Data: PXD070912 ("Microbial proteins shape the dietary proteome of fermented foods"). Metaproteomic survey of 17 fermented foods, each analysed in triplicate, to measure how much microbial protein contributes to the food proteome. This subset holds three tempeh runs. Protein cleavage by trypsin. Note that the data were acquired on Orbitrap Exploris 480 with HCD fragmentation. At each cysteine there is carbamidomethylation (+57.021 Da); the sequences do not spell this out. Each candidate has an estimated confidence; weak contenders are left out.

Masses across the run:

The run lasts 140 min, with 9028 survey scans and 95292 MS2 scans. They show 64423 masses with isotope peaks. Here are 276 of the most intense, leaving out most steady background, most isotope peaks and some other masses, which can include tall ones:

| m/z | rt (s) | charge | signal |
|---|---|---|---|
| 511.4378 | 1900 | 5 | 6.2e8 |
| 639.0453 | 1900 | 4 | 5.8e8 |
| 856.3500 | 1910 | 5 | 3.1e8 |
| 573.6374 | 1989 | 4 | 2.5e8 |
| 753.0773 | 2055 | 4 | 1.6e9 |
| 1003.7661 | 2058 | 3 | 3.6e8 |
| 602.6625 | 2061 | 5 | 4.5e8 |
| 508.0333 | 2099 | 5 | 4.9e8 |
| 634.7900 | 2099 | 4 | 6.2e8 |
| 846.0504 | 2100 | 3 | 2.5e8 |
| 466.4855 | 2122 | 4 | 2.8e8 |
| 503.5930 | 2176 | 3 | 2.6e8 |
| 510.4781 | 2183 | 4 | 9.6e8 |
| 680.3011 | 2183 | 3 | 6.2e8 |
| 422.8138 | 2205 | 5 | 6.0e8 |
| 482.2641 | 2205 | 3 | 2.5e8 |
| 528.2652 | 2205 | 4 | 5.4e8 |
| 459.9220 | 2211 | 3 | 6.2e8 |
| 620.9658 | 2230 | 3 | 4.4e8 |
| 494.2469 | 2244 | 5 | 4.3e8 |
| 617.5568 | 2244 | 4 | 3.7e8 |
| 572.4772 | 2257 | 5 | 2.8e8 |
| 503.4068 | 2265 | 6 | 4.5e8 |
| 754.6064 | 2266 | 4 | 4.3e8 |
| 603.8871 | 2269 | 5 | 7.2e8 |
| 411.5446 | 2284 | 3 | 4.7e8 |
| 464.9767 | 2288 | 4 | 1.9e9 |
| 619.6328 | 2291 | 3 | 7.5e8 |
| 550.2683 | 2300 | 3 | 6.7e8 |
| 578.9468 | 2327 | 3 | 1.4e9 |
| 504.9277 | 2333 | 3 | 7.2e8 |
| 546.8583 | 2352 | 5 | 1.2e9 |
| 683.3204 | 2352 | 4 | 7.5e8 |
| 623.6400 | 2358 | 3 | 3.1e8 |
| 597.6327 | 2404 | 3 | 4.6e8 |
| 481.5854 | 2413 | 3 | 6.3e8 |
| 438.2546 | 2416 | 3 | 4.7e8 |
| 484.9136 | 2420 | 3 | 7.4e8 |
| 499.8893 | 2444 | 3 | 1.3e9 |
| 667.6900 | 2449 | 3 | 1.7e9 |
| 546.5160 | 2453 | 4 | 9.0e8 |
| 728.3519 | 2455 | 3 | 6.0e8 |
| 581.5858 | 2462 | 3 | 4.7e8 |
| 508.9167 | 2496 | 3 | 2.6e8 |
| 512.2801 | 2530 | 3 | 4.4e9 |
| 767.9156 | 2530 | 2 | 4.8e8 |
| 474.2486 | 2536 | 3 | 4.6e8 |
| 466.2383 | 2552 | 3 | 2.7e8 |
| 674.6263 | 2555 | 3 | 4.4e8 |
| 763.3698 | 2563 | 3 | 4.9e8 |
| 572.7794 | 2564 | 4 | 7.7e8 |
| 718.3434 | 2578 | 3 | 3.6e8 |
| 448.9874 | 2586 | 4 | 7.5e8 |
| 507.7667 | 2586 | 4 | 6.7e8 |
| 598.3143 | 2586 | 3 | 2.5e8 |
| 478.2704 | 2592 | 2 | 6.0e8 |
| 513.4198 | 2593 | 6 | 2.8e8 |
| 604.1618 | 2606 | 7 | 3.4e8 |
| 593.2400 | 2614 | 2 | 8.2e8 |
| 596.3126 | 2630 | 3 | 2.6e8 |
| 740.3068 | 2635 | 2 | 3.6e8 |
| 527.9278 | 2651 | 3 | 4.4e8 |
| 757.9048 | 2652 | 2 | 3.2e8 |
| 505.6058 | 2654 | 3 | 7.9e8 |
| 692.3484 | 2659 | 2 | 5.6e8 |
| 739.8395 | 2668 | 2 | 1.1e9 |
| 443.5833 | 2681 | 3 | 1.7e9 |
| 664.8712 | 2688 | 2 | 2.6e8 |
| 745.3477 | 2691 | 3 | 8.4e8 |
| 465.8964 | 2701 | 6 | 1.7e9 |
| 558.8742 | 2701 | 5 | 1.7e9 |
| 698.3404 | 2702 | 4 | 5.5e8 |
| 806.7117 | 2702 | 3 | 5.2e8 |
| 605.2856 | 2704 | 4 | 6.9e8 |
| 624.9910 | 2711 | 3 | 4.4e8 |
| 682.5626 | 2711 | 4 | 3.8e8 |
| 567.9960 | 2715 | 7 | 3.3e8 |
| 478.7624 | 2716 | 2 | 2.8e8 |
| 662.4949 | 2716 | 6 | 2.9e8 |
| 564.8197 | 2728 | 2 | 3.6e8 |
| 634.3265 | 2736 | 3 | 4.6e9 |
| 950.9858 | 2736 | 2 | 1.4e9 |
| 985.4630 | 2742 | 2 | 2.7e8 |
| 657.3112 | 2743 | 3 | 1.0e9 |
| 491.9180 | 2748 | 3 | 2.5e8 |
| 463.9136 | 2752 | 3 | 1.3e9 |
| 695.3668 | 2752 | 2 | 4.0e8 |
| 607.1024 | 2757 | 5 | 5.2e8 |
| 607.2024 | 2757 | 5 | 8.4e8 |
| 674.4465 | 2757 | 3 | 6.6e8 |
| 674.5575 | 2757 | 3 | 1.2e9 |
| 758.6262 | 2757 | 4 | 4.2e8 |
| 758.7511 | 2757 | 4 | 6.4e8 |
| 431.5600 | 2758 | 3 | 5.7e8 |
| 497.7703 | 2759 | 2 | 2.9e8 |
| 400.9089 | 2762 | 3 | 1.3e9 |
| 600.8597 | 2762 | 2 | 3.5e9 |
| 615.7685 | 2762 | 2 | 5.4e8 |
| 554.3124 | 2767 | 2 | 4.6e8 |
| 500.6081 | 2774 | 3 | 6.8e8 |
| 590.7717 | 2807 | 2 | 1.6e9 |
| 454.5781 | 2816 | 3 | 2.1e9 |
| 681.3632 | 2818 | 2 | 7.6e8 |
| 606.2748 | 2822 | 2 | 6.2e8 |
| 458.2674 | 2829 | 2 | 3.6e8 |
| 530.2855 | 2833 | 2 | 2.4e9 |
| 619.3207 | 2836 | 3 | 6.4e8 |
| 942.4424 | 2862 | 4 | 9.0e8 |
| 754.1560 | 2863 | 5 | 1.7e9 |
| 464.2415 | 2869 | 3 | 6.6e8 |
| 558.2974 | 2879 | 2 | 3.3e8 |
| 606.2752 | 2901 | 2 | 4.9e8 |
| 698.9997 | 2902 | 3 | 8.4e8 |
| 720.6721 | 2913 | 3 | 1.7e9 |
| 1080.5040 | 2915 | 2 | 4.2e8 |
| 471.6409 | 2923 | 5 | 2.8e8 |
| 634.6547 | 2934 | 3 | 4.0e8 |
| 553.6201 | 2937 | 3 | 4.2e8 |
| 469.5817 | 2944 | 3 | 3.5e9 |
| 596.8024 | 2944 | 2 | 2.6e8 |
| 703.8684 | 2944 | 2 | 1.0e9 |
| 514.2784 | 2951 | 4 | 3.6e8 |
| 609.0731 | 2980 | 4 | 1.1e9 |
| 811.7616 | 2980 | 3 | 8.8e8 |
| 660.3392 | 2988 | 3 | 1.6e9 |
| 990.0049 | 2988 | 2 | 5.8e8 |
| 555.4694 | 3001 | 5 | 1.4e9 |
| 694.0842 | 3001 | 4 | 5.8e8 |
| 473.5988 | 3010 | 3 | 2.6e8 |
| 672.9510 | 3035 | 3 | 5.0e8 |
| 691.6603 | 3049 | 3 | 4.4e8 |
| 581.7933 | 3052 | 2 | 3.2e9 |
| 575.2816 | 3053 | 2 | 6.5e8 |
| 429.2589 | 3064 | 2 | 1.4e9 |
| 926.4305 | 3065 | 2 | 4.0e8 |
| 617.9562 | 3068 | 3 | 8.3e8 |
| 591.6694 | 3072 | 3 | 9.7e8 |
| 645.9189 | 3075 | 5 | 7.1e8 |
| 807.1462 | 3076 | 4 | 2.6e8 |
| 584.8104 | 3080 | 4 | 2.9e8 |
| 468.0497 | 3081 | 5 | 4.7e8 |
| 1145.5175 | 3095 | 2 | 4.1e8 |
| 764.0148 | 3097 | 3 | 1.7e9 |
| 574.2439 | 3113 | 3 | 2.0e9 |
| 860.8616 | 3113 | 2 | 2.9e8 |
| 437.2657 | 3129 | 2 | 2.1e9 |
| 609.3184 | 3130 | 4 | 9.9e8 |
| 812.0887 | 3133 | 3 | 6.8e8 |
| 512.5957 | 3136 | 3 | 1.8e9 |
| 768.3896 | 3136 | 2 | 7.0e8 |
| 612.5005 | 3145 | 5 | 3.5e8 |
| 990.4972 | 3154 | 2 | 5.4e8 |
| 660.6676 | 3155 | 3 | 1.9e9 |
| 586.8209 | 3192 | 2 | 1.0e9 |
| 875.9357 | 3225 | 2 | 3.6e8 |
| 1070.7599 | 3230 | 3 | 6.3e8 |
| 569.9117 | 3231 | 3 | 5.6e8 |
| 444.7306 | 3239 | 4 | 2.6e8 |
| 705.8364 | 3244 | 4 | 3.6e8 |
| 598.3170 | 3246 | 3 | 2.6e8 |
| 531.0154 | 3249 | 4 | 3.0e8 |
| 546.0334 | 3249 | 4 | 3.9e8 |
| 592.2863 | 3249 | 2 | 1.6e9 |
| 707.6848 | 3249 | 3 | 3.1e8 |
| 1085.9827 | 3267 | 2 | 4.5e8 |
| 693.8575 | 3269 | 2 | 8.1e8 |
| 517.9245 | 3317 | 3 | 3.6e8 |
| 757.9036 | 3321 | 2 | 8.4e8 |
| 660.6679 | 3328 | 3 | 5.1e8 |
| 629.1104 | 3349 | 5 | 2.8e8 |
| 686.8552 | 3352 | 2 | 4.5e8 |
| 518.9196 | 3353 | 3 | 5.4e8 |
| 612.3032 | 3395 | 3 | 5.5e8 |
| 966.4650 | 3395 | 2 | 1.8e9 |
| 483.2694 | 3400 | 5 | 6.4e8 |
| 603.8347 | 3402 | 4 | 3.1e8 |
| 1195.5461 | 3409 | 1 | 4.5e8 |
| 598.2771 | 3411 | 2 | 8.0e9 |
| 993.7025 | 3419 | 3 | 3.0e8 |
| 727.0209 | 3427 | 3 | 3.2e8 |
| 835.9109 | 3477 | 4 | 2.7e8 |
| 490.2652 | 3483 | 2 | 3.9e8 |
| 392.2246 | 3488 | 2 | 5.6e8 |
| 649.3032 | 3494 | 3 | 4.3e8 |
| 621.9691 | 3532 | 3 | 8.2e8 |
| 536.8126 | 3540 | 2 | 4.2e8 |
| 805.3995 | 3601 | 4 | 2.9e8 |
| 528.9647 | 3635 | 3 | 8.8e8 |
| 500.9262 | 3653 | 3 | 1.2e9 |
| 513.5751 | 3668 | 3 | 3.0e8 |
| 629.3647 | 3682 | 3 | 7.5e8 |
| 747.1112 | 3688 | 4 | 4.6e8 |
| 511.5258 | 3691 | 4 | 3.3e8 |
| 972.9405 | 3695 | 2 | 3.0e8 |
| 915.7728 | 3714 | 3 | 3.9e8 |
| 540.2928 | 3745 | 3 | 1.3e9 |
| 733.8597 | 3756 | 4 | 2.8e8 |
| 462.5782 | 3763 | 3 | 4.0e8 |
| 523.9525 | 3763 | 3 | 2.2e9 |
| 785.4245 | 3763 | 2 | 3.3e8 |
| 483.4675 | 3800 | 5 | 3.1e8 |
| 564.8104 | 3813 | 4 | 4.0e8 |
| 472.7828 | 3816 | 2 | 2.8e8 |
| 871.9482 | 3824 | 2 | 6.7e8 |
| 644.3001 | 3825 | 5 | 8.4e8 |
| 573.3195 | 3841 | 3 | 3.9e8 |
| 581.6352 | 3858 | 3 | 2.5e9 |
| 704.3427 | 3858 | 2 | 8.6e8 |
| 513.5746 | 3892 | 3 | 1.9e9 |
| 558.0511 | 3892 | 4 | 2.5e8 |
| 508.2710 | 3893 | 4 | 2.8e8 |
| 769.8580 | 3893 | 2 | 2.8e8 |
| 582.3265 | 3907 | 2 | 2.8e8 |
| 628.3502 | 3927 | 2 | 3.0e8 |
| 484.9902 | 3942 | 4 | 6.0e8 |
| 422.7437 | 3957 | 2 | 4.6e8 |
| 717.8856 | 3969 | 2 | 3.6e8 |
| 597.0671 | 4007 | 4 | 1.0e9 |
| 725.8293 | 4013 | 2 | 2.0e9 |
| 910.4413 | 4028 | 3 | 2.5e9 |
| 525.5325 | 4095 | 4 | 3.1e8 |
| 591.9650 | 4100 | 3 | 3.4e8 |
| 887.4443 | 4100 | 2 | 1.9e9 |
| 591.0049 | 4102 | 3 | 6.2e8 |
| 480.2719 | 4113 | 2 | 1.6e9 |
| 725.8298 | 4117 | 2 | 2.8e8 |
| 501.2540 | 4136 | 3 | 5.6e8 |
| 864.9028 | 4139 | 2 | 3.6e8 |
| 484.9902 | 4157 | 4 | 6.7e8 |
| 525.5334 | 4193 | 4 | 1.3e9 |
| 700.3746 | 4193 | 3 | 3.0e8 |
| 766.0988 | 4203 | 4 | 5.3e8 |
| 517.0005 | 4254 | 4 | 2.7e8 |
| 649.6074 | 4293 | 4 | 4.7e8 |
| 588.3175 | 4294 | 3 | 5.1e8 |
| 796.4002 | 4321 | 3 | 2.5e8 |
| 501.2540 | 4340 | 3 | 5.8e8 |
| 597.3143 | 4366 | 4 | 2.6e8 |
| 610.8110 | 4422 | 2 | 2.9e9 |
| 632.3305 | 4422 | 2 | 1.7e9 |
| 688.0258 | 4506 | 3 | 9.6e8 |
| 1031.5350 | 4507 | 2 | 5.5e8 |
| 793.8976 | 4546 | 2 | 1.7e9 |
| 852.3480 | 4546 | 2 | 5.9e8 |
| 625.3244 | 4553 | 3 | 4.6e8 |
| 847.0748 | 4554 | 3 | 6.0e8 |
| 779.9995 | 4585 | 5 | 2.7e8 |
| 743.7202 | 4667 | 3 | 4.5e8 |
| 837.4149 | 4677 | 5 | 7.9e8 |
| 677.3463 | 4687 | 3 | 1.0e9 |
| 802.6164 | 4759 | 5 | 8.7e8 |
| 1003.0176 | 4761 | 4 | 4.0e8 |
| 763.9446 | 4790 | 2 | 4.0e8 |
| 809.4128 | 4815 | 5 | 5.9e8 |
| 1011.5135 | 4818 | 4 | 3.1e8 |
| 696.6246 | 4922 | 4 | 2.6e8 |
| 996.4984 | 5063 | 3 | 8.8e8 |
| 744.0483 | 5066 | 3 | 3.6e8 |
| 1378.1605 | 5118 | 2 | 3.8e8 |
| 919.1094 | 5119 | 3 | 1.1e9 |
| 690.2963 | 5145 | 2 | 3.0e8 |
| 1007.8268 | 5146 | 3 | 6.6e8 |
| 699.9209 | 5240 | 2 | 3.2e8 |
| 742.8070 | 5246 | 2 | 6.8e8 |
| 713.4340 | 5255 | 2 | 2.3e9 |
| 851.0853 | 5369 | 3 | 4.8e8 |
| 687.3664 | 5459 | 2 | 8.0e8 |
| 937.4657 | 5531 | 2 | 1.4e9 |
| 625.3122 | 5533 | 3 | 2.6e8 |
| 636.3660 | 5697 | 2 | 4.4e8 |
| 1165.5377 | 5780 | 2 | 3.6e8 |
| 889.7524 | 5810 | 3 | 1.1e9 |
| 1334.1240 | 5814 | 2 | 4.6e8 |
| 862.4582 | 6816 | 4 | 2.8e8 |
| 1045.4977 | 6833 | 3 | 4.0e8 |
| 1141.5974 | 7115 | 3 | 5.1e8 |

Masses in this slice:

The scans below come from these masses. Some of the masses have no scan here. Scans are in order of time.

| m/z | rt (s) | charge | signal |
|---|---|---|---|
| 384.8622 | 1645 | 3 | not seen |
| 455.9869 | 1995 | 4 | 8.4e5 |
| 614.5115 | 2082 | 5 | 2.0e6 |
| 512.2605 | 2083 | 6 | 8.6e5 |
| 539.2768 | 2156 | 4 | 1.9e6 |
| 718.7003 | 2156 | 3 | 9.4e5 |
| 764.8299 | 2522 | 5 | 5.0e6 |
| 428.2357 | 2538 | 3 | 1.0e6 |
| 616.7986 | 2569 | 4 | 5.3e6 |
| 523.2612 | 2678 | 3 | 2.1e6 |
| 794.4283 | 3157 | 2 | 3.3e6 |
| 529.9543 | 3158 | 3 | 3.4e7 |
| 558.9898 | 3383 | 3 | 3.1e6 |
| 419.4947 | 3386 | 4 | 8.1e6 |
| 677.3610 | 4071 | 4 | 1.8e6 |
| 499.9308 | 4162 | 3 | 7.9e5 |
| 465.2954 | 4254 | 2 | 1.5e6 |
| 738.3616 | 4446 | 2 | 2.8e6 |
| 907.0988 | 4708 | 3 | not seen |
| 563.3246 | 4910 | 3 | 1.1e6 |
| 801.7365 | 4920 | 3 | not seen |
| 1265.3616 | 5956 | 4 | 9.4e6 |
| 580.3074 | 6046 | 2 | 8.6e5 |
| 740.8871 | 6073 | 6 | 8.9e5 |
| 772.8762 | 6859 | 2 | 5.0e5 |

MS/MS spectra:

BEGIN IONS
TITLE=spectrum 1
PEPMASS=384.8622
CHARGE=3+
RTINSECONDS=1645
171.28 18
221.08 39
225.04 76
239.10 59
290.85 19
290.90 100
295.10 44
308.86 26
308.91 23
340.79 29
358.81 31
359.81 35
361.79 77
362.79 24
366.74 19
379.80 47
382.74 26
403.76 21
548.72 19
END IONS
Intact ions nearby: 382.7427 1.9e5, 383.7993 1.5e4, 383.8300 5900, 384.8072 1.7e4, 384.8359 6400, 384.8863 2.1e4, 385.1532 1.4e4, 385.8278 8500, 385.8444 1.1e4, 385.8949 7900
Peak annotations: b2 +(ac)-DH at 295.10
Best hit: (ac)-DHIVQQNEK, 0.55

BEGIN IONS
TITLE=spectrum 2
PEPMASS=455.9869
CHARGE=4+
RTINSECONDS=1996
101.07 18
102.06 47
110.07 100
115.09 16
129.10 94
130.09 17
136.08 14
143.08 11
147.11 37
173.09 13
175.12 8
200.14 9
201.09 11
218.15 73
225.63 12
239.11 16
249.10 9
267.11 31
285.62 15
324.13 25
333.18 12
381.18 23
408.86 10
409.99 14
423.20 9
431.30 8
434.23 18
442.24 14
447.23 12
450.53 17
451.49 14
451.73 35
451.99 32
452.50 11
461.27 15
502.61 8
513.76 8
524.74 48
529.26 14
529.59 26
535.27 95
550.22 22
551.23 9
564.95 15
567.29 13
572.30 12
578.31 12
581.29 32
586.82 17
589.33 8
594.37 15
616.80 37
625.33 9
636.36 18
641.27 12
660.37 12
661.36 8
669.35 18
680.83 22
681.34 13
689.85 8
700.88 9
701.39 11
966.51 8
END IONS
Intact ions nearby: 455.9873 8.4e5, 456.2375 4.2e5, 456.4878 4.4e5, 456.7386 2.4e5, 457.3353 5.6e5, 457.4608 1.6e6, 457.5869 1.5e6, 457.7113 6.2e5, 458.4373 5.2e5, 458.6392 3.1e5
Peak annotations: y1 +K at 147.11, y2 +A at 218.15, y3 +D at 333.18, y4 +K at 461.27, y5 +Q at 589.33, y6 +A at 660.37, y10 2+ at 586.82, y11 2+ +V at 636.36, y12 2+ +E at 700.88, b2 +HE at 267.11, b3 +G at 324.13, b9 2+ at 524.74, b10 2+ +I at 581.29, b11 2+ +A at 616.80, b12 2+ +Q at 680.83, b14 3+ +KD at 535.27, y1-H2O at 129.10, y1-NH3 at 130.09, y2-H2O at 200.14, y5-NH3 at 572.30, y10-NH3 2+ at 578.31, b2-H2O at 249.10, a2 at 239.11, p-H2O 4+ at 451.49, p-NH3 4+ at 451.73, immonium Q at 101.07, immonium E at 102.06, immonium H at 110.07, p-NH3 4+ iso1 at 451.99
Best hit: HEGPEVNREIAQKDAK, 0.99

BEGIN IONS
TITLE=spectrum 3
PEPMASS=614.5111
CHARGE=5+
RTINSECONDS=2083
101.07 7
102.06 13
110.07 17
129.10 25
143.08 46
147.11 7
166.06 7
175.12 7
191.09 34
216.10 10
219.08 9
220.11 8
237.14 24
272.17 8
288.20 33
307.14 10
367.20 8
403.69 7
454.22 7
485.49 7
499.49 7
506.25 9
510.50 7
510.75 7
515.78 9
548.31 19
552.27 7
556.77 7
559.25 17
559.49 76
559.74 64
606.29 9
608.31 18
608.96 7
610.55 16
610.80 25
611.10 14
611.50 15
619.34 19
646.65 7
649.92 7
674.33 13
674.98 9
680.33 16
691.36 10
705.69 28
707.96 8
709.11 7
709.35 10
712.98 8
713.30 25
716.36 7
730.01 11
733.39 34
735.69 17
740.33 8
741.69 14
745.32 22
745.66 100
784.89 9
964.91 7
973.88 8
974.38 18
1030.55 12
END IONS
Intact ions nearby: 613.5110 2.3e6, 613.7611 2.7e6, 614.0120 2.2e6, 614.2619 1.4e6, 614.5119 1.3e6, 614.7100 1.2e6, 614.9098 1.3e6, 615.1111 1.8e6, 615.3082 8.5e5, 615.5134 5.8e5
Peak annotations: y1 +K at 147.11, y5 at 548.31, y6 +A at 619.34, y7 +N at 733.39, y7 2+ at 367.20, y10 +PSI at 1030.55, y10 2+ at 515.78, b2 +VH at 237.14, b7 2+ at 403.69, b8 2+ +T at 454.22, b17 3+ at 646.65, b18 3+ +T at 680.33, b20 3+ +PS at 741.69, y1-H2O at 129.10, y7-NH3 at 716.36, p-NH3 5+ at 611.10, internal ASG at 216.10, immonium Q at 101.07, immonium E at 102.06, immonium H at 110.07
Best hit: VHTTTHETVVTTHNHNQTPSINASGEKK, 0.90

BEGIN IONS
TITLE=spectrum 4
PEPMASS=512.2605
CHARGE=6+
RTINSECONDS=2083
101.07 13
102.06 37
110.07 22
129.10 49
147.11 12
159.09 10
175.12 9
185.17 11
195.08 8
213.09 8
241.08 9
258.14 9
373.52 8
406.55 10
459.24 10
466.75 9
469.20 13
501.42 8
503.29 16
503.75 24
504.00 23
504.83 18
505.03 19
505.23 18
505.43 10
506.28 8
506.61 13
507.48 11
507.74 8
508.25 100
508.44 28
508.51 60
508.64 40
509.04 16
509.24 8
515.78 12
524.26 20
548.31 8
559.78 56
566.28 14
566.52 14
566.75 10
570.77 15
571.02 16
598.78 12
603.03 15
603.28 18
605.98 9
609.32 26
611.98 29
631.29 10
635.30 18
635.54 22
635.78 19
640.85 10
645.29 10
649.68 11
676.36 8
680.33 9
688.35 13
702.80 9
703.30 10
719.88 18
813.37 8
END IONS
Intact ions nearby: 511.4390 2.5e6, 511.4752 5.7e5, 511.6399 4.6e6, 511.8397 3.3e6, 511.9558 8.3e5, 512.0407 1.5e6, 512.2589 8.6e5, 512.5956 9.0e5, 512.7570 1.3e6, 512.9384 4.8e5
Same neutral mass as scan 3, at another charge and at about the same time. The peaks in common include scan 3's b18 3+, y1, y5 and y10 2+.
Peak annotations: y1 +K at 147.11, y5 at 548.31, y10 2+ at 515.78, y19 3+ at 688.35, b9 2+ at 503.75, b18 3+ at 680.33, y1-H2O at 129.10, immonium Q at 101.07, immonium E at 102.06, immonium H at 110.07
Best hit: VHTTTHETVVTTHNHNQTPSINASGEKK, 0.60

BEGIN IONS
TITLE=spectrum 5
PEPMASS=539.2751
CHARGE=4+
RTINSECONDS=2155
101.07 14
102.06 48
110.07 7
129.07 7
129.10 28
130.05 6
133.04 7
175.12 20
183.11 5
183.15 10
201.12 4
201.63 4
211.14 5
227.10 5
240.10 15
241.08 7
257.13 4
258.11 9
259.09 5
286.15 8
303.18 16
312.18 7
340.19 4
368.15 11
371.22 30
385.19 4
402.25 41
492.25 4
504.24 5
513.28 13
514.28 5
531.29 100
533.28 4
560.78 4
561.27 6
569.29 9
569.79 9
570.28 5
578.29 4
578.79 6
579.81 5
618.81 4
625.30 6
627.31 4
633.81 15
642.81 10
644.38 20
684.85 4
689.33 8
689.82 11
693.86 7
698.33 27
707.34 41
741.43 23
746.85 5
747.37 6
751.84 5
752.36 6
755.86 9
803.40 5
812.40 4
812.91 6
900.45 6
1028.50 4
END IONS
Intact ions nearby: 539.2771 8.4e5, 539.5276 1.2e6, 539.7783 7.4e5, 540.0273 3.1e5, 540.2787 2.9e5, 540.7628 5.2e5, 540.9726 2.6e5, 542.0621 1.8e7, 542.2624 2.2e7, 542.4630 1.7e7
Peak annotations: y1 +R at 175.12, y2 +Q at 303.18, y3 +V at 402.25, y3 2+ at 201.63, y4 +E at 531.29, y6 +PL at 741.43, y6 2+ at 371.22, b2 +EQ at 258.11, b9 2+ at 578.29, b10 2+ +E at 642.81, b11 2+ +E at 707.34, b12 2+ +P at 755.86, b12 3+ at 504.24, b13 2+ +L at 812.40, y2-NH3 at 286.15, y4-H2O at 513.28, b2-H2O at 240.10, b2-NH3 at 241.08, b3-H2O at 368.15, b5-NH3 at 625.30, b9-H2O 2+ at 569.29, b9-NH3 2+ at 569.79, b10-H2O 2+ at 633.81, b11-H2O 2+ at 698.33, b12-H2O 2+ at 746.85, b13-H2O 2+ at 803.40, a1 at 102.06, internal PL-CO at 183.15, internal PL at 211.14, internal EP at 227.10, internal QQ at 257.13, internal EE at 259.09, internal EPL at 340.19, internal QQQ at 385.19, immonium Q at 101.07, b9 2+ iso1 at 578.79, b13 2+ iso1 at 812.91
Best hit: EQQQKQKQEEEPLEVQR, 0.99

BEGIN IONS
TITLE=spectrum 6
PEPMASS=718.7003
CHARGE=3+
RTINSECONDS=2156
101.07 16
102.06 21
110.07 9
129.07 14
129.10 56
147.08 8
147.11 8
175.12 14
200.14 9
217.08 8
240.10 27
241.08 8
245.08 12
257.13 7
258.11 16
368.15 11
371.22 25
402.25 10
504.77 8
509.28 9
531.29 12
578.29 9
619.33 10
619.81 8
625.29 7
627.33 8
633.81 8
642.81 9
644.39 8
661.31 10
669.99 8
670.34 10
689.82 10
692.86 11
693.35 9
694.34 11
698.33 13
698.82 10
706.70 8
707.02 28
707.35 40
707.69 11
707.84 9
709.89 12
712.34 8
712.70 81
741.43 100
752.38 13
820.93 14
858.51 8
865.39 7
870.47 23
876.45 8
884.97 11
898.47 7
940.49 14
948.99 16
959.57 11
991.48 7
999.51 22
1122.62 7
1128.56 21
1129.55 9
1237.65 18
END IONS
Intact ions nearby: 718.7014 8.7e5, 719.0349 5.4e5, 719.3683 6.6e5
Same neutral mass as scan 5, at another charge and at about the same time. Shared peaks include that scan's b2, b9 2+, b10 2+, y1, y3, y4, y6 and y6 2+.
Peak annotations: y1 +R at 175.12, y3 +VQ at 402.25, y4 +E at 531.29, y6 +PL at 741.43, y6 2+ at 371.22, y7 +E at 870.47, y8 +E at 999.51, y9 +E at 1128.56, y11 2+ +KQ at 692.86, y13 2+ +KQ at 820.93, y14 2+ +Q at 884.97, y15 2+ +Q at 948.99, b2 +EQ at 258.11, b7 at 898.47, b9 2+ +QE at 578.29, b10 2+ +E at 642.81, y14-NH3 2+ at 876.45, y15-NH3 2+ at 940.49, b2-H2O at 240.10, b2-NH3 at 241.08, b3-H2O at 368.15, b5-NH3 at 625.29, b6-H2O at 752.38, b8-H2O 2+ at 504.77, b10-H2O 2+ at 633.81, b11-H2O 2+ at 698.33, b11-NH3 2+ at 698.82, a1 at 102.06, p-H2O 3+ at 712.70, internal QQ at 257.13, immonium Q at 101.07
Best hit: EQQQKQKQEEEPLEVQR, 0.99

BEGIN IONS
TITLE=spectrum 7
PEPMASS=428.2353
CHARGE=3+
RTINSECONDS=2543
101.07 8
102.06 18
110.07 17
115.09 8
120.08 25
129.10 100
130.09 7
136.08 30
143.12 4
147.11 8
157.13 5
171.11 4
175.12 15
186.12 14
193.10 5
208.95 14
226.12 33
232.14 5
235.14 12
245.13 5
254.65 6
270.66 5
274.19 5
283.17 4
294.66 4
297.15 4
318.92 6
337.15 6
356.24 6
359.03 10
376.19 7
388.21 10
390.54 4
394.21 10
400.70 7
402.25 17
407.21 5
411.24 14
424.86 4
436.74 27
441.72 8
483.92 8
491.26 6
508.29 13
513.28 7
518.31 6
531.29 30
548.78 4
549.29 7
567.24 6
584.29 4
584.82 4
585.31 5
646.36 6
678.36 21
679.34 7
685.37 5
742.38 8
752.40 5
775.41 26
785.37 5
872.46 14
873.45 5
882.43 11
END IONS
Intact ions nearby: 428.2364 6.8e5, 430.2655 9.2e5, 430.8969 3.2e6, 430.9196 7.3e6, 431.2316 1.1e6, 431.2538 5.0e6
Peak annotations: y1 +R at 175.12, y2 +V at 274.19, y3 +Q at 402.25, y4 +E at 531.29, y5 +F at 678.36, y6 +P at 775.41, y6 2+ at 388.21, y7 +P at 872.46, y7 2+ at 436.74, y9 2+ +PQ at 549.29, b2 +GK at 186.12, b3 +P at 283.17, b4 +Q at 411.24, b5 +P at 508.29, b5 2+ at 254.65, b7 +PF at 752.40, y4-H2O at 513.28, b4-NH3 at 394.21, b5-NH3 at 491.26, b6-NH3 2+ at 294.66, immonium Q at 101.07, immonium E at 102.06, immonium F at 120.08
Best hit: GKPQPPFEQVR, 0.98

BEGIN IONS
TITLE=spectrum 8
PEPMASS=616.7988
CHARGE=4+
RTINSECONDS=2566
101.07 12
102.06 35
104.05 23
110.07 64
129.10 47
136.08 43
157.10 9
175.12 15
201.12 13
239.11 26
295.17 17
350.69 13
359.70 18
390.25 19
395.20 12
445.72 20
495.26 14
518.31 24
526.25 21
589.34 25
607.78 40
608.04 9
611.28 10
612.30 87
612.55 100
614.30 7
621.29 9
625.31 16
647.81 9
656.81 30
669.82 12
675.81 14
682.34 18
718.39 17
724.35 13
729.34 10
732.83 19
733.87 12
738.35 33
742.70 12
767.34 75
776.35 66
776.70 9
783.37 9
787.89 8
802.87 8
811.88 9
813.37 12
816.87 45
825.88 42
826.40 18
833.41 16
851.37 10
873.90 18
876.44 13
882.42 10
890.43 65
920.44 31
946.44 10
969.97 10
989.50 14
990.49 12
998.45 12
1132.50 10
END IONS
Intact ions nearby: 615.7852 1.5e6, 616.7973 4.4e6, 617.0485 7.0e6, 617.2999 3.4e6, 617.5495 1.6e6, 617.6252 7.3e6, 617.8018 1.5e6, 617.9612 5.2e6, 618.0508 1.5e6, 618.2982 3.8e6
Peak annotations: y1 +R at 175.12, y3 +SK at 390.25, y4 +Q at 518.31, y5 +A at 589.34, y5 2+ at 295.17, y6 +E at 718.39, y6 2+ at 359.70, y7 +D at 833.41, y8 +G at 890.43, y8 2+ at 445.72, y9 +V at 989.50, y9 2+ at 495.26, y12 2+ +DAY at 669.82, y13 2+ +K at 733.87, y15 2+ +GQ at 826.40, y17 2+ +GM at 920.44, y18 2+ +V at 969.97, y21 3+ +GVM at 742.70, b2 +HT at 239.11, b4 +GV at 395.20, b5 +M at 526.25, b6 +V at 625.31, b7 +G at 682.34, b8 +M at 813.37, b10 +GQ at 998.45, b12 2+ +KD at 621.29, b13 2+ +A at 656.81, b14 2+ +Y at 738.35, b17 2+ +VGD at 873.90, y6-H2O 2+ at 350.69, b13-H2O 2+ at 647.81, b14-H2O 2+ at 729.34, p-NH3 4+ at 612.55, internal GV-CO at 129.10, internal GV at 157.10, immonium Q at 101.07, immonium E at 102.06, immonium M at 104.05, immonium H at 110.07, immonium Y at 136.08
Best hit: HTGVMVGMGQKDAYVGDEAQSKR, 0.99

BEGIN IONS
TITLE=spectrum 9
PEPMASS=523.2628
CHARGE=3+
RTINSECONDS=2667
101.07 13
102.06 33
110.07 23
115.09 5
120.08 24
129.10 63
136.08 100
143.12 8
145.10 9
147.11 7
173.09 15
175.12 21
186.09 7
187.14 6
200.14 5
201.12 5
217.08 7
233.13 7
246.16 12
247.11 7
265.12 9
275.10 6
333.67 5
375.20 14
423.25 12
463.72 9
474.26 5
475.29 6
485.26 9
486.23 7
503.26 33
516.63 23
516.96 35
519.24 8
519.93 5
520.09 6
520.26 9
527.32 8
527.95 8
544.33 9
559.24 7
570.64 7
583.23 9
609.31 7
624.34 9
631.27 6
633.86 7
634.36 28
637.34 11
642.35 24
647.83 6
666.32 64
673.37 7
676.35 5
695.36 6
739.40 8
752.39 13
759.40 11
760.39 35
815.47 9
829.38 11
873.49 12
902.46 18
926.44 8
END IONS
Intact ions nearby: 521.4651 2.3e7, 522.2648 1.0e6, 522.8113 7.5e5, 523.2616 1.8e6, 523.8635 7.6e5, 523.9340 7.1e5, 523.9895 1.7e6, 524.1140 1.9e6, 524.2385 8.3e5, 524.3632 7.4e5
Peak annotations: y1 +R at 175.12, y2 +A at 246.16, y3 +E at 375.20, y4 +Q at 503.26, y5 +Y at 666.32, y5 2+ at 333.67, y6 +Y at 829.38, y7 +P at 926.44, y7 2+ at 463.72, b2 +AK at 200.14, b5 +EVV at 527.32, b6 +D at 642.35, b7 +P at 739.40, b8 +Y at 902.46, y4-NH3 at 486.23, b6-H2O at 624.34, immonium Q at 101.07, immonium E at 102.06, immonium Y at 136.08
Best hit: AKEVVDPYYQEAR, 0.98

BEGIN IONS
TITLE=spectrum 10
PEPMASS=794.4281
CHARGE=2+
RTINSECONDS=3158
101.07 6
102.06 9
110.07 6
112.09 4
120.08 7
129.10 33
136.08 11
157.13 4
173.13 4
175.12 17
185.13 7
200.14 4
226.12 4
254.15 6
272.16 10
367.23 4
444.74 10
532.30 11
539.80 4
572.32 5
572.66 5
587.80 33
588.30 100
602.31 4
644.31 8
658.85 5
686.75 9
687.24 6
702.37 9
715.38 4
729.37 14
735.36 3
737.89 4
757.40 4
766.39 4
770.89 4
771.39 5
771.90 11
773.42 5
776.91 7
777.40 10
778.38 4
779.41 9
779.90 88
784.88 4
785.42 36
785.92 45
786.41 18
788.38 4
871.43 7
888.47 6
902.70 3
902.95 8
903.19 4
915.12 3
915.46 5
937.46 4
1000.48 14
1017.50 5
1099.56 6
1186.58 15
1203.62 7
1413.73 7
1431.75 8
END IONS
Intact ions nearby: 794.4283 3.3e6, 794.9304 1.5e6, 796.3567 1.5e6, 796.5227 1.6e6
Peak annotations: y1 +R at 175.12, y4 +SNR at 532.30, y7 +NIE at 888.47, y7 2+ at 444.74, y8 +E at 1017.50, y10 +SV at 1203.62, y10 2+ at 602.31, y11 2+ +I at 658.85, y12 2+ +S at 702.37, y13 2+ +A at 737.89, b2 +LA at 185.13, b3 +S at 272.16, b13 at 1413.73, y5-NH3 at 644.31, y6-NH3 at 757.40, y7-NH3 at 871.43, y8-NH3 at 1000.48, y9-NH3 at 1099.56, y10-NH3 at 1186.58, y13-NH3 2+ at 729.37, b3-H2O at 254.15, b4-H2O at 367.23, a2 at 157.13, p-H2O 2+ at 785.42, p-NH3 2+ at 785.92, immonium E at 102.06, immonium R-NH3 at 112.09
Best hit: LASISVENIESNRR, 0.99

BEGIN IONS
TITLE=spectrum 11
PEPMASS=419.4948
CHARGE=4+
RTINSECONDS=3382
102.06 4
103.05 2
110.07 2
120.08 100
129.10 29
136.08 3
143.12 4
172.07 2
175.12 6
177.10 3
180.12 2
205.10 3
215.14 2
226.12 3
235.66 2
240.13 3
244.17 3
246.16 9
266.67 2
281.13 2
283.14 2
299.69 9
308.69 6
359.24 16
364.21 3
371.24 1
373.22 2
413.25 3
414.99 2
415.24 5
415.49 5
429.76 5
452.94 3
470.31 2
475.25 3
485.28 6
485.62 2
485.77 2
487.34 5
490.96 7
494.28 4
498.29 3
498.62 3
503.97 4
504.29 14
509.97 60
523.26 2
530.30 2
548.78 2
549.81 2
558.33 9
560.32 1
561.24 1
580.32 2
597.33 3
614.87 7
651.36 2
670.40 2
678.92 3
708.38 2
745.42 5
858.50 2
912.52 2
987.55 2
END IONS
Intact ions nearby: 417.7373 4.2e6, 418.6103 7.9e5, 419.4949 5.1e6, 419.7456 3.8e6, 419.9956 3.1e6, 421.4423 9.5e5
Peak annotations: y1 +R at 175.12, y2 +A at 246.16, y3 +L at 359.24, y3 2+ at 180.12, y4 +K at 487.34, y4 2+ at 244.17, y5 2+ +E at 308.69, y6 +E at 745.42, y6 2+ at 373.22, y7 +I at 858.50, y7 2+ at 429.76, y8 +E at 987.55, y8 2+ at 494.28, y9 2+ +K at 558.33, y10 2+ +L at 614.87, y11 2+ +K at 678.92, y11 3+ at 452.94, y12 3+ +N at 490.96, y13 3+ +G at 509.97, b2 +FG at 205.10, b5 +NKL at 560.32, b9 2+ at 530.30, y4-NH3 at 470.31, y4-NH3 2+ at 235.66, y5-H2O 2+ at 299.69, y6-H2O 2+ at 364.21, y8-H2O 2+ at 485.28, y9-NH3 2+ at 549.81, a2 at 177.10, p-H2O 4+ at 414.99, p-NH3 4+ at 415.24, internal GN at 172.07, internal GNKL at 413.25, immonium E at 102.06, immonium F at 120.08, p-NH3 4+ iso1 at 415.49
Best hit: FGNKLKEIEEKLAR, 0.99

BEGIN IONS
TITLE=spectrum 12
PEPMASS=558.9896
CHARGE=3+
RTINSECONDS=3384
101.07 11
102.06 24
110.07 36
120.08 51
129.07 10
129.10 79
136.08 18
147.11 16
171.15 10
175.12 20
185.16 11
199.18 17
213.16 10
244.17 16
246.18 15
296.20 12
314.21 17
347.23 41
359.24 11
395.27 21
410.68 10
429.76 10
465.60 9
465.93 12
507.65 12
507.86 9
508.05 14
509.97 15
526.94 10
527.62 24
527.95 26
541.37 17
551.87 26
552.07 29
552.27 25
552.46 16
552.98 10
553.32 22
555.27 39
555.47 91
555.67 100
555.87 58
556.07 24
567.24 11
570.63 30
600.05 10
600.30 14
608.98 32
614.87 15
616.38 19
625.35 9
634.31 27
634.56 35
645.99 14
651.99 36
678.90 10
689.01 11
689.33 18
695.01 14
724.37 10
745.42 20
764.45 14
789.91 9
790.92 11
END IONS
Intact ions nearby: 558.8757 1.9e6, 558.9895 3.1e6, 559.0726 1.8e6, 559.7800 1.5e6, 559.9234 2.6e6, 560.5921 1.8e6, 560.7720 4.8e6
The same neutral mass as scan 11, in a different charge state and at about the same time. The peaks in common include scan 11's y1, y3, y6, y7 2+, y10 2+ and y13 3+.
Peak annotations: y1 +R at 175.12, y3 +LA at 359.24, y5 +EK at 616.38, y6 +E at 745.42, y7 2+ +I at 429.76, y10 2+ +LKE at 614.87, y13 2+ +GNK at 764.45, y13 3+ at 509.97, p-H2O 3+ at 552.98, p-NH3 3+ at 553.32, immonium E at 102.06, immonium F at 120.08
Best hit: FGNKLKEIEEKLAR, 0.90

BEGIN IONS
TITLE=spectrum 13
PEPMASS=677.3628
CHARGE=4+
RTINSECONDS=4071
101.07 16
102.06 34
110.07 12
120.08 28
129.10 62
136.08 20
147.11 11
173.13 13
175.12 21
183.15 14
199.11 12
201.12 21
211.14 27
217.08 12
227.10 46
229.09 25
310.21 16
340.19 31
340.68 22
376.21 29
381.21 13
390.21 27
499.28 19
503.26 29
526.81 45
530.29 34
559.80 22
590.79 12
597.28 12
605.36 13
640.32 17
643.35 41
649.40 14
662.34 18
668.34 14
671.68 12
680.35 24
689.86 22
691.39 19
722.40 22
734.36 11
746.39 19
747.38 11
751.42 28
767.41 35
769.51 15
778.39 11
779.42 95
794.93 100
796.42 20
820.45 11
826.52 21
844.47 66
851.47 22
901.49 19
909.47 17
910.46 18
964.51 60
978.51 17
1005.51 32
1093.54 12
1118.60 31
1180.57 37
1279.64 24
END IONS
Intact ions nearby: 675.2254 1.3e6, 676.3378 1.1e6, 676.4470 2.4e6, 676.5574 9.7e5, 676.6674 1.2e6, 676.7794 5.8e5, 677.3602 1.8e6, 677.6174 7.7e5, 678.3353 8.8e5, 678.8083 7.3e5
Peak annotations: y1 +K at 147.11, y7 at 820.45, y9 +SA at 978.51, y10 +D at 1093.54, y11 +S at 1180.57, y11 2+ at 590.79, y12 +V at 1279.64, y12 2+ at 640.32, y13 2+ +V at 689.86, y14 2+ +L at 746.39, y15 2+ +P at 794.93, y15 3+ at 530.29, y16 2+ +L at 851.47, y18 2+ +PE at 964.51, y18 3+ at 643.35, b6 at 680.35, b6 2+ at 340.68, b7 +V at 779.42, b7 2+ at 390.21, b9 +PE at 1005.51, b9 2+ at 503.26, b10 +L at 1118.60, b10 2+ at 559.80, y1-H2O at 129.10, b6-H2O at 662.34, b7-H2O 2+ at 381.21, a7 at 751.42, internal LP-CO at 183.15, internal PE-CO at 199.11, internal LP at 211.14, internal ES at 217.08, internal PE at 227.10, internal PLV at 310.21, internal PEL at 340.19, immonium E at 102.06, immonium H at 110.07
Best hit: GHRIESVPELPLVVSDSAESVEKTK, 0.99

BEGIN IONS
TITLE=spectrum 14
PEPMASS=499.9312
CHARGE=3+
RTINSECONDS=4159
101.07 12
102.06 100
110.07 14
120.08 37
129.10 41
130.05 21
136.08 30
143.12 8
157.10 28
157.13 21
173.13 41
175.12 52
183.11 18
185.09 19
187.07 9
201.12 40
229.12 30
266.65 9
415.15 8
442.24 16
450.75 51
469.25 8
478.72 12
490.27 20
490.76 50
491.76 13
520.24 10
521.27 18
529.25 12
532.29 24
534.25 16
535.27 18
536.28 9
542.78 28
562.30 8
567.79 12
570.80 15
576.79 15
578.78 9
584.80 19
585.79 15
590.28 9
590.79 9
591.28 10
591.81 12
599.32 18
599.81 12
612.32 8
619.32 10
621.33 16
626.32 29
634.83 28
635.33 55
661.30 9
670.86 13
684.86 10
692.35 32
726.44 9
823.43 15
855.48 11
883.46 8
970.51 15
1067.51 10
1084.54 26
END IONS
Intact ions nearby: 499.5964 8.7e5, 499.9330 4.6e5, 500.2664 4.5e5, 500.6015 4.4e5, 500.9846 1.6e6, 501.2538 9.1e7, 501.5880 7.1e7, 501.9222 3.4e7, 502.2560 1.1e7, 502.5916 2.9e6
Peak annotations: y1 +R at 175.12, y5 at 726.44, y6 +E at 855.48, y7 +D at 970.51, y8 +N at 1084.54, y8 2+ at 542.78, y9 2+ +I at 599.32, y10 2+ +A at 634.83, y11 2+ +D at 692.35, b2 +LD at 229.12, y8-NH3 at 1067.51, y10-NH3 2+ at 626.32, a2 at 201.12, internal DEFK at 520.24, immonium E at 102.06, immonium F at 120.08, immonium Y at 136.08, y10 2+ iso1 at 635.33
Best hit: LDAINDEFKLYR as its M+1 isotope, 0.99

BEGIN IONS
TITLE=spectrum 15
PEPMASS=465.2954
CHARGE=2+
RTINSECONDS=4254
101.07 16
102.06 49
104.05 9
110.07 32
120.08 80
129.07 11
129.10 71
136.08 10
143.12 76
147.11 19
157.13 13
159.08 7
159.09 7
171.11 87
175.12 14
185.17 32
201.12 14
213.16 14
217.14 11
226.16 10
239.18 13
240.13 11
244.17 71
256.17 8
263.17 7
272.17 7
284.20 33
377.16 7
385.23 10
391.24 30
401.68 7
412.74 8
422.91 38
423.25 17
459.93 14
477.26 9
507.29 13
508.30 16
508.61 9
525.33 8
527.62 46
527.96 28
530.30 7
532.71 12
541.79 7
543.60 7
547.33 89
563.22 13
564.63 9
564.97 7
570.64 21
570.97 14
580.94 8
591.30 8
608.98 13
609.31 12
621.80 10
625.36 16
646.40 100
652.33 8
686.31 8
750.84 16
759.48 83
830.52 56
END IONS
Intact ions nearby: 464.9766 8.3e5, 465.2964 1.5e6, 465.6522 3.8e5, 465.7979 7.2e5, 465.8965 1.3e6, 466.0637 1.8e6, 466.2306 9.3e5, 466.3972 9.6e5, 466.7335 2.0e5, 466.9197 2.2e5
Peak annotations: y1 +K at 147.11, y2 +P at 244.17, y3 +F at 391.24, y5 +GV at 547.33, y6 +V at 646.40, y7 +I at 759.48, y8 +A at 830.52, b2 +VA at 171.11, b3 +I at 284.20, y1-H2O at 129.10, y2-H2O at 226.16, y5-NH3 at 530.30, a2 at 143.12, internal IV-CO at 185.17, internal IV at 213.16, internal VGV at 256.17, immonium F at 120.08
Best hit: VAIVGVFPK, 0.99

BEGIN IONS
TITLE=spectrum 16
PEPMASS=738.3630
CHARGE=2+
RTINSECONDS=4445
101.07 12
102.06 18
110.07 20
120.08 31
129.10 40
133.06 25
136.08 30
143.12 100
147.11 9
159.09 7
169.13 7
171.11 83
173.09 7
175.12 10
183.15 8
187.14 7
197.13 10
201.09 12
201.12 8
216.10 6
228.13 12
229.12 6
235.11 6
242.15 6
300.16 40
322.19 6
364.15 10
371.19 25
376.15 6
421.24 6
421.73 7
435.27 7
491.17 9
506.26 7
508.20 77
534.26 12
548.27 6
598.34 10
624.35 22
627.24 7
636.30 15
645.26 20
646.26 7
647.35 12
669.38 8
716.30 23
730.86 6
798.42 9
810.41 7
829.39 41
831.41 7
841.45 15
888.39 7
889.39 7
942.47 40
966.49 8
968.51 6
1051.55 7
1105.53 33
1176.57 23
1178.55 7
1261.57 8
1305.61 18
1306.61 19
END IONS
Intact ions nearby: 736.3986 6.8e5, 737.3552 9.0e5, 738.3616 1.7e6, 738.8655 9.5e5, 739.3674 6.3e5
Peak annotations: y1 +N at 133.06, y4 +PDY at 508.20, y5 +H at 645.26, y6 +A at 716.30, y7 +L at 829.39, y8 +L at 942.47, y9 +Y at 1105.53, y10 +A at 1176.57, y11 +E at 1305.61, b2 +AV at 171.11, b3 +E at 300.16, b4 +A at 371.19, b5 +Y at 534.26, y4-NH3 at 491.17, a2 at 143.12, a5 at 506.26, internal EA-CO at 173.09, internal EA at 201.09, internal VE-CO at 201.12, internal VE at 229.12, internal LAH at 322.19, internal EAY at 364.15, internal PDY at 376.15, internal LLAH at 435.27, immonium E at 102.06, immonium H at 110.07, immonium Y at 136.08, y11 iso1 at 1306.61
Best hit: AVEAYLLAHPDYN, 0.99

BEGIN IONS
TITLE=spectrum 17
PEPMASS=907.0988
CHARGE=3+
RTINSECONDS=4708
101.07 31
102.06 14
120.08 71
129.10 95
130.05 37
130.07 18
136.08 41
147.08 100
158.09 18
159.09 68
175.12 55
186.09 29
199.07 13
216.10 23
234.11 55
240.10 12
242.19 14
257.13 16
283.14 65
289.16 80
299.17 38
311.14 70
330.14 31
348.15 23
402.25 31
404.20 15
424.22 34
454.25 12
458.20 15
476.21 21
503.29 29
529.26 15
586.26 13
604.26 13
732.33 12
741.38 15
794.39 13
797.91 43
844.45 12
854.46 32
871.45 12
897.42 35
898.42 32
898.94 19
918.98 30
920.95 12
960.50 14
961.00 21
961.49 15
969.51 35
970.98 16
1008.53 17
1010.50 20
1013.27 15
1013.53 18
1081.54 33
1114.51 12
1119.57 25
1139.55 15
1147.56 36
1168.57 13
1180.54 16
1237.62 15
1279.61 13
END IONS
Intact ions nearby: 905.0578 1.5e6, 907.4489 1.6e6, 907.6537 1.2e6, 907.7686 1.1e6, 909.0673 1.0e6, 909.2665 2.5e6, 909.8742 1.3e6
Peak annotations: y1 +Q at 147.08, y2 +S at 234.11, y4 +GG at 348.15, y5 +Q at 476.21, y6 +Q at 604.26, y7 +Q at 732.33, y11 at 1279.61, y15 2+ at 898.94, b2 +FY at 311.14, b3 +L at 424.22, b7 at 794.39, b10 +EQE at 1180.54, y1-NH3 at 130.05, y2-H2O at 216.10, y4-H2O at 330.14, y5-H2O at 458.20, y6-H2O at 586.26, y20-H2O 2+ at 1139.55, a2 at 283.14, immonium Q at 101.07, immonium E at 102.06, immonium F at 120.08, immonium Y at 136.08
Best hit: FYLAGNQEQEFLKYQQQQQGGSQ, 0.99

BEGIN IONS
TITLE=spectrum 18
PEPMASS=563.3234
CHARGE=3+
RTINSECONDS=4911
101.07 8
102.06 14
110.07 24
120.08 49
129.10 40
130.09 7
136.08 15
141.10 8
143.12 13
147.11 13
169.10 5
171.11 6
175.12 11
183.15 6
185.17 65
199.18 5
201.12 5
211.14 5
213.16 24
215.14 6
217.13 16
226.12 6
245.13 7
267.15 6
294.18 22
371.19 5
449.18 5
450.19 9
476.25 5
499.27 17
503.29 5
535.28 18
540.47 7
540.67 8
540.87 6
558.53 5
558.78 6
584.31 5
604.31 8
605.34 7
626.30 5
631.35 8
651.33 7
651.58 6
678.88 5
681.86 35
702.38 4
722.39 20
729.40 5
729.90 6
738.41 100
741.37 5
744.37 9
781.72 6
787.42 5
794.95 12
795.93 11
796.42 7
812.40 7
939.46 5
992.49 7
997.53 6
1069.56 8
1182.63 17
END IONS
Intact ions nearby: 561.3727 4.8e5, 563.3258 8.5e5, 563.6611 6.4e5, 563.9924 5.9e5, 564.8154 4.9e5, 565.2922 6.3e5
Peak annotations: y1 +K at 147.11, y2 +F at 294.18, y8 at 992.49, y10 2+ +LR at 631.35, y11 2+ +T at 681.86, y12 2+ +I at 738.41, y13 2+ +I at 794.95, b2 +VI at 213.16, y1-H2O at 129.10, y1-NH3 at 130.09, y12-H2O 2+ at 729.40, y12-NH3 2+ at 729.90, a2 at 185.17, internal PL-CO at 183.15, internal PL at 211.14, internal IT at 215.14, immonium Q at 101.07, immonium F at 120.08
Best hit: VIITLRPLNMQDFK, 0.99

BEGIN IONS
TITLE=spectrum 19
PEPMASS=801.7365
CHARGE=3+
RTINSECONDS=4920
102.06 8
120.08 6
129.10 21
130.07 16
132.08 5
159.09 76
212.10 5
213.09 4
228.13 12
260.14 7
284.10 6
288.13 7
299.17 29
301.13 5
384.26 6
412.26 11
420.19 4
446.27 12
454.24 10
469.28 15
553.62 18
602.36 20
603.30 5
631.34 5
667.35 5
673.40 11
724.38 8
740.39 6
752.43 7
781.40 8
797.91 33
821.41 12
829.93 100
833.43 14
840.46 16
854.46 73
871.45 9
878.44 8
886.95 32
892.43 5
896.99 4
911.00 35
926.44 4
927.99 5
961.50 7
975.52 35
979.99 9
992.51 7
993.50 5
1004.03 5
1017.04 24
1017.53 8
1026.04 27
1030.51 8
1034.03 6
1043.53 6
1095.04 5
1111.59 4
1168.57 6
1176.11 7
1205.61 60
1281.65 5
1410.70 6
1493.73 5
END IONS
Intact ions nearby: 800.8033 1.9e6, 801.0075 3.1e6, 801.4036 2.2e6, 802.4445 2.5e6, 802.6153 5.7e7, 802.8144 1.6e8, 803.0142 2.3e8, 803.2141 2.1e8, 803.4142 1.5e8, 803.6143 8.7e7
Peak annotations: y3 +TWN at 420.19, b2 +LN at 228.13, b3 +A at 299.17, b4 +L at 412.26, b7 +KPD at 752.43, b15 2+ at 797.91, b16 2+ +F at 871.45, b17 2+ +I at 927.99, b18 2+ +E at 992.51, y2-H2O at 301.13, b19-H2O 2+ at 1034.03, a4 at 384.26, immonium E at 102.06, immonium F at 120.08, immonium W at 159.09
Best hit: LNALKPDNRIESEGGFIETWN, 0.90

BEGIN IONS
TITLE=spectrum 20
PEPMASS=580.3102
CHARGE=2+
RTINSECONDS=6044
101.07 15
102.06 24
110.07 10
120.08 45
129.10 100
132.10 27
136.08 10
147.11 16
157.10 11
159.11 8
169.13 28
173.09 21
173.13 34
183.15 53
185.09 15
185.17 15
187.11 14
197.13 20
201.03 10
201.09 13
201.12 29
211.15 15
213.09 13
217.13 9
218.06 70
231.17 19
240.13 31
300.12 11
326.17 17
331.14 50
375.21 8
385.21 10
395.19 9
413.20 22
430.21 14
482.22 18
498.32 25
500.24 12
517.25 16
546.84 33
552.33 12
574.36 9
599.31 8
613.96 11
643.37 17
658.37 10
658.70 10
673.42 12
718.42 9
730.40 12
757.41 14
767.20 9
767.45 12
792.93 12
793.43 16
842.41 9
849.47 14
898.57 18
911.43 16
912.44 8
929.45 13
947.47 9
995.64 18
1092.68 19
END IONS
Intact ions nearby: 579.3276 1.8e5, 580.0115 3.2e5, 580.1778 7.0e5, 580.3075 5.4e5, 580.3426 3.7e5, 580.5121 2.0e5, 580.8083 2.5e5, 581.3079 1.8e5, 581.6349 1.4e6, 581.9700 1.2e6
Peak annotations: y1 +L at 132.10, y2 +V at 231.17, y6 at 643.37, y7 +S at 730.40, b2 +GC at 218.06, b3 +I at 331.14, b4 +V at 430.21, b5 +S at 517.25, b8 +PDL at 842.41, b9 +S at 929.45, b9-H2O at 911.43, internal SPD at 300.12, internal PDL at 326.17, internal SPDL at 413.20
Best hit: GCIVSPDLSVL, 0.99

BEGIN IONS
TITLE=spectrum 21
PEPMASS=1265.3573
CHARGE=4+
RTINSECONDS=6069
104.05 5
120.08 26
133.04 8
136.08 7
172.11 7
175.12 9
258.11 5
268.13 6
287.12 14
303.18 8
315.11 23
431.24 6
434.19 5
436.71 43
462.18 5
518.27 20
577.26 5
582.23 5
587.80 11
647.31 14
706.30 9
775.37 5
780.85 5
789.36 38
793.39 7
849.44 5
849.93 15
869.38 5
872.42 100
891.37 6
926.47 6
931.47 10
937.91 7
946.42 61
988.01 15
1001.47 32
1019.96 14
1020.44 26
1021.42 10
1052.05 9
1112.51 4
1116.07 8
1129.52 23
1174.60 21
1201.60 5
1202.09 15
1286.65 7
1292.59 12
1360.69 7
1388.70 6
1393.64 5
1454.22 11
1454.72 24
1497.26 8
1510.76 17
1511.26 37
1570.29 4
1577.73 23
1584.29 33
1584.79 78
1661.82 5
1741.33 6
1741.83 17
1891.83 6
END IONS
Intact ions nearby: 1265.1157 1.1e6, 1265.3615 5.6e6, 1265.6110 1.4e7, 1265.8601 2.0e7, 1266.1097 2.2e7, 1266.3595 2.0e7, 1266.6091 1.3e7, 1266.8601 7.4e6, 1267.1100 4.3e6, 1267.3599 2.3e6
Peak annotations: nothing assigned
Best hit: unidentified

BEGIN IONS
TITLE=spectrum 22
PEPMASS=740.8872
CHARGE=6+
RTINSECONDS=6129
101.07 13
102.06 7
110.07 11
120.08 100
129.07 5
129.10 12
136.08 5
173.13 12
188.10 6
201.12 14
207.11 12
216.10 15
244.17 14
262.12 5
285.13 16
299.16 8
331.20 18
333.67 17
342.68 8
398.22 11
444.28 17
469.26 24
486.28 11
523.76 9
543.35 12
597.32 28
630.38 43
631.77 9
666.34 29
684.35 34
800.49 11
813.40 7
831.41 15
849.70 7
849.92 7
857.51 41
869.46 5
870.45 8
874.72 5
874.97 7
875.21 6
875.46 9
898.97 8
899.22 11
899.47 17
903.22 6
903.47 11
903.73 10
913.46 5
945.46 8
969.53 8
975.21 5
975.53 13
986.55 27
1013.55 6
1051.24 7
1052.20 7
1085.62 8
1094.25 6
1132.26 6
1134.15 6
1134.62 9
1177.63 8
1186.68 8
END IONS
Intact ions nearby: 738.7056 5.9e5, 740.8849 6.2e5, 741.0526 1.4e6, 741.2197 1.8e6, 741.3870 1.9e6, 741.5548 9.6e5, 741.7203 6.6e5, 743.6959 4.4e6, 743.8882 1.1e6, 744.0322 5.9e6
Peak annotations: y2 +PK at 244.17, y3 +S at 331.20, y4 +I at 444.28, y5 +V at 543.35, y6 +S at 630.38, y8 +GL at 800.49, y9 +G at 857.51, y10 +E at 986.55, y11 +V at 1085.62, y12 +T at 1186.68, y22 2+ at 1177.63, y27 3+ at 975.21, y29 3+ +DI at 1051.24, y30 3+ +E at 1094.25, y31 3+ +N at 1132.26, b2 +HF at 285.13, b3 +L at 398.22, b4 +A at 469.26, b5 +Q at 597.32, b5 2+ at 299.16, b6 +S at 684.35, b6 2+ at 342.68, b7 +F at 831.41, b8 +N at 945.46, b9 2+ +T at 523.76, y1-H2O at 129.10, y10-NH3 at 969.53, b6-H2O at 666.34, b6-H2O 2+ at 333.67, b7-H2O at 813.40, internal VT-CO at 173.13, internal QS-CO at 188.10, internal VT at 201.12, internal QS at 216.10, internal FN at 262.12, immonium Q at 101.07, immonium E at 102.06, immonium H at 110.07, immonium F at 120.08
Best hit: HFLAQSFNTNEDIAEKLQSPDDERKQIVTVEGGLSVISPK, 0.99

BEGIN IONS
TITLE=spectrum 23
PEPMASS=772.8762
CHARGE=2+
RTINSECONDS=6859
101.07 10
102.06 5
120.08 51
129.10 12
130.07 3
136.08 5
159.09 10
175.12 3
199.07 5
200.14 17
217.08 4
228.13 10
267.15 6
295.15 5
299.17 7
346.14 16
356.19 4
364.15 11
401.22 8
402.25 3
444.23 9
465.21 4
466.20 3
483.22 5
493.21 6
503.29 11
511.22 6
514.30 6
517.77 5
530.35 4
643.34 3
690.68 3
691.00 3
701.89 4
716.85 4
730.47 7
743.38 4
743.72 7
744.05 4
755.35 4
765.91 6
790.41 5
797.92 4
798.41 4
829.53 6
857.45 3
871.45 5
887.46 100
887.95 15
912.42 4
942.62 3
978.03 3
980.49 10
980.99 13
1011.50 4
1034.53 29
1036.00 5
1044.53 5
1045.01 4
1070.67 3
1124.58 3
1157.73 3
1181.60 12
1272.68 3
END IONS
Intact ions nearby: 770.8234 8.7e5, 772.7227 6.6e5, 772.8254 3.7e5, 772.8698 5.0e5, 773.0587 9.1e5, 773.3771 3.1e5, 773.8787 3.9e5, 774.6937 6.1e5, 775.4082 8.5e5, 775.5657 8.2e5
Peak annotations: y3 +PRE at 401.22, y4 +L at 514.30, y5 +E at 643.34, y6 +F at 790.41, y7 +P at 887.46, y7 2+ at 444.23, y8 +F at 1034.53, y8 2+ at 517.77, y9 +F at 1181.60, b2 +ES at 217.08, b3 +F at 364.15, b4 +F at 511.22, b2-H2O at 199.07, b3-H2O at 346.14, b4-H2O at 493.21, a1 at 102.06, a4 at 483.22, internal FF-CO at 267.15, internal FF at 295.15, immonium F at 120.08
Best hit: ESFFFPFELPRE, 0.99

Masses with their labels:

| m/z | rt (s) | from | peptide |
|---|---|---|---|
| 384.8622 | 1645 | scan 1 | (ac)-DHIVQQNEK (uncertain) |
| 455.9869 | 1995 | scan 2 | HEGPEVNREIAQKDAK |
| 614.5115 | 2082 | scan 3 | VHTTTHETVVTTHNHNQTPSINASGEKK |
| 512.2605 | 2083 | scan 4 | VHTTTHETVVTTHNHNQTPSINASGEKK (uncertain) |
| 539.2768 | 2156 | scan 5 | EQQQKQKQEEEPLEVQR |
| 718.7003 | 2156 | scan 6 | EQQQKQKQEEEPLEVQR |
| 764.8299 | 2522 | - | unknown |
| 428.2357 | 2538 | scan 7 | GKPQPPFEQVR |
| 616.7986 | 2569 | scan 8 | HTGVMVGMGQKDAYVGDEAQSKR |
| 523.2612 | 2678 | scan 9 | AKEVVDPYYQEAR |
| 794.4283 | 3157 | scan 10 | LASISVENIESNRR |
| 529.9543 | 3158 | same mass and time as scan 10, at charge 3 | LASISVENIESNRR |
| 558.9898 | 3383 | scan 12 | FGNKLKEIEEKLAR |
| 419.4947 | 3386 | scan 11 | FGNKLKEIEEKLAR |
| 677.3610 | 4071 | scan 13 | GHRIESVPELPLVVSDSAESVEKTK |
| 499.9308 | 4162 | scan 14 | LDAINDEFKLYR as its M+1 isotope |
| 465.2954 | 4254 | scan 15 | VAIVGVFPK |
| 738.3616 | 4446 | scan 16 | AVEAYLLAHPDYN |
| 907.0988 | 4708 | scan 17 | FYLAGNQEQEFLKYQQQQQGGSQ |
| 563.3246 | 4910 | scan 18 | VIITLRPLNMQDFK |
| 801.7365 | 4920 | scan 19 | LNALKPDNRIESEGGFIETWN |
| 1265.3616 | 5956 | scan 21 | unknown |
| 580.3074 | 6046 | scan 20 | GCIVSPDLSVL |
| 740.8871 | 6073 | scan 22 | HFLAQSFNTNEDIAEKLQSPDDERKQIVTVEGGLSVISPK |
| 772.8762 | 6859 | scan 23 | ESFFFPFELPRE |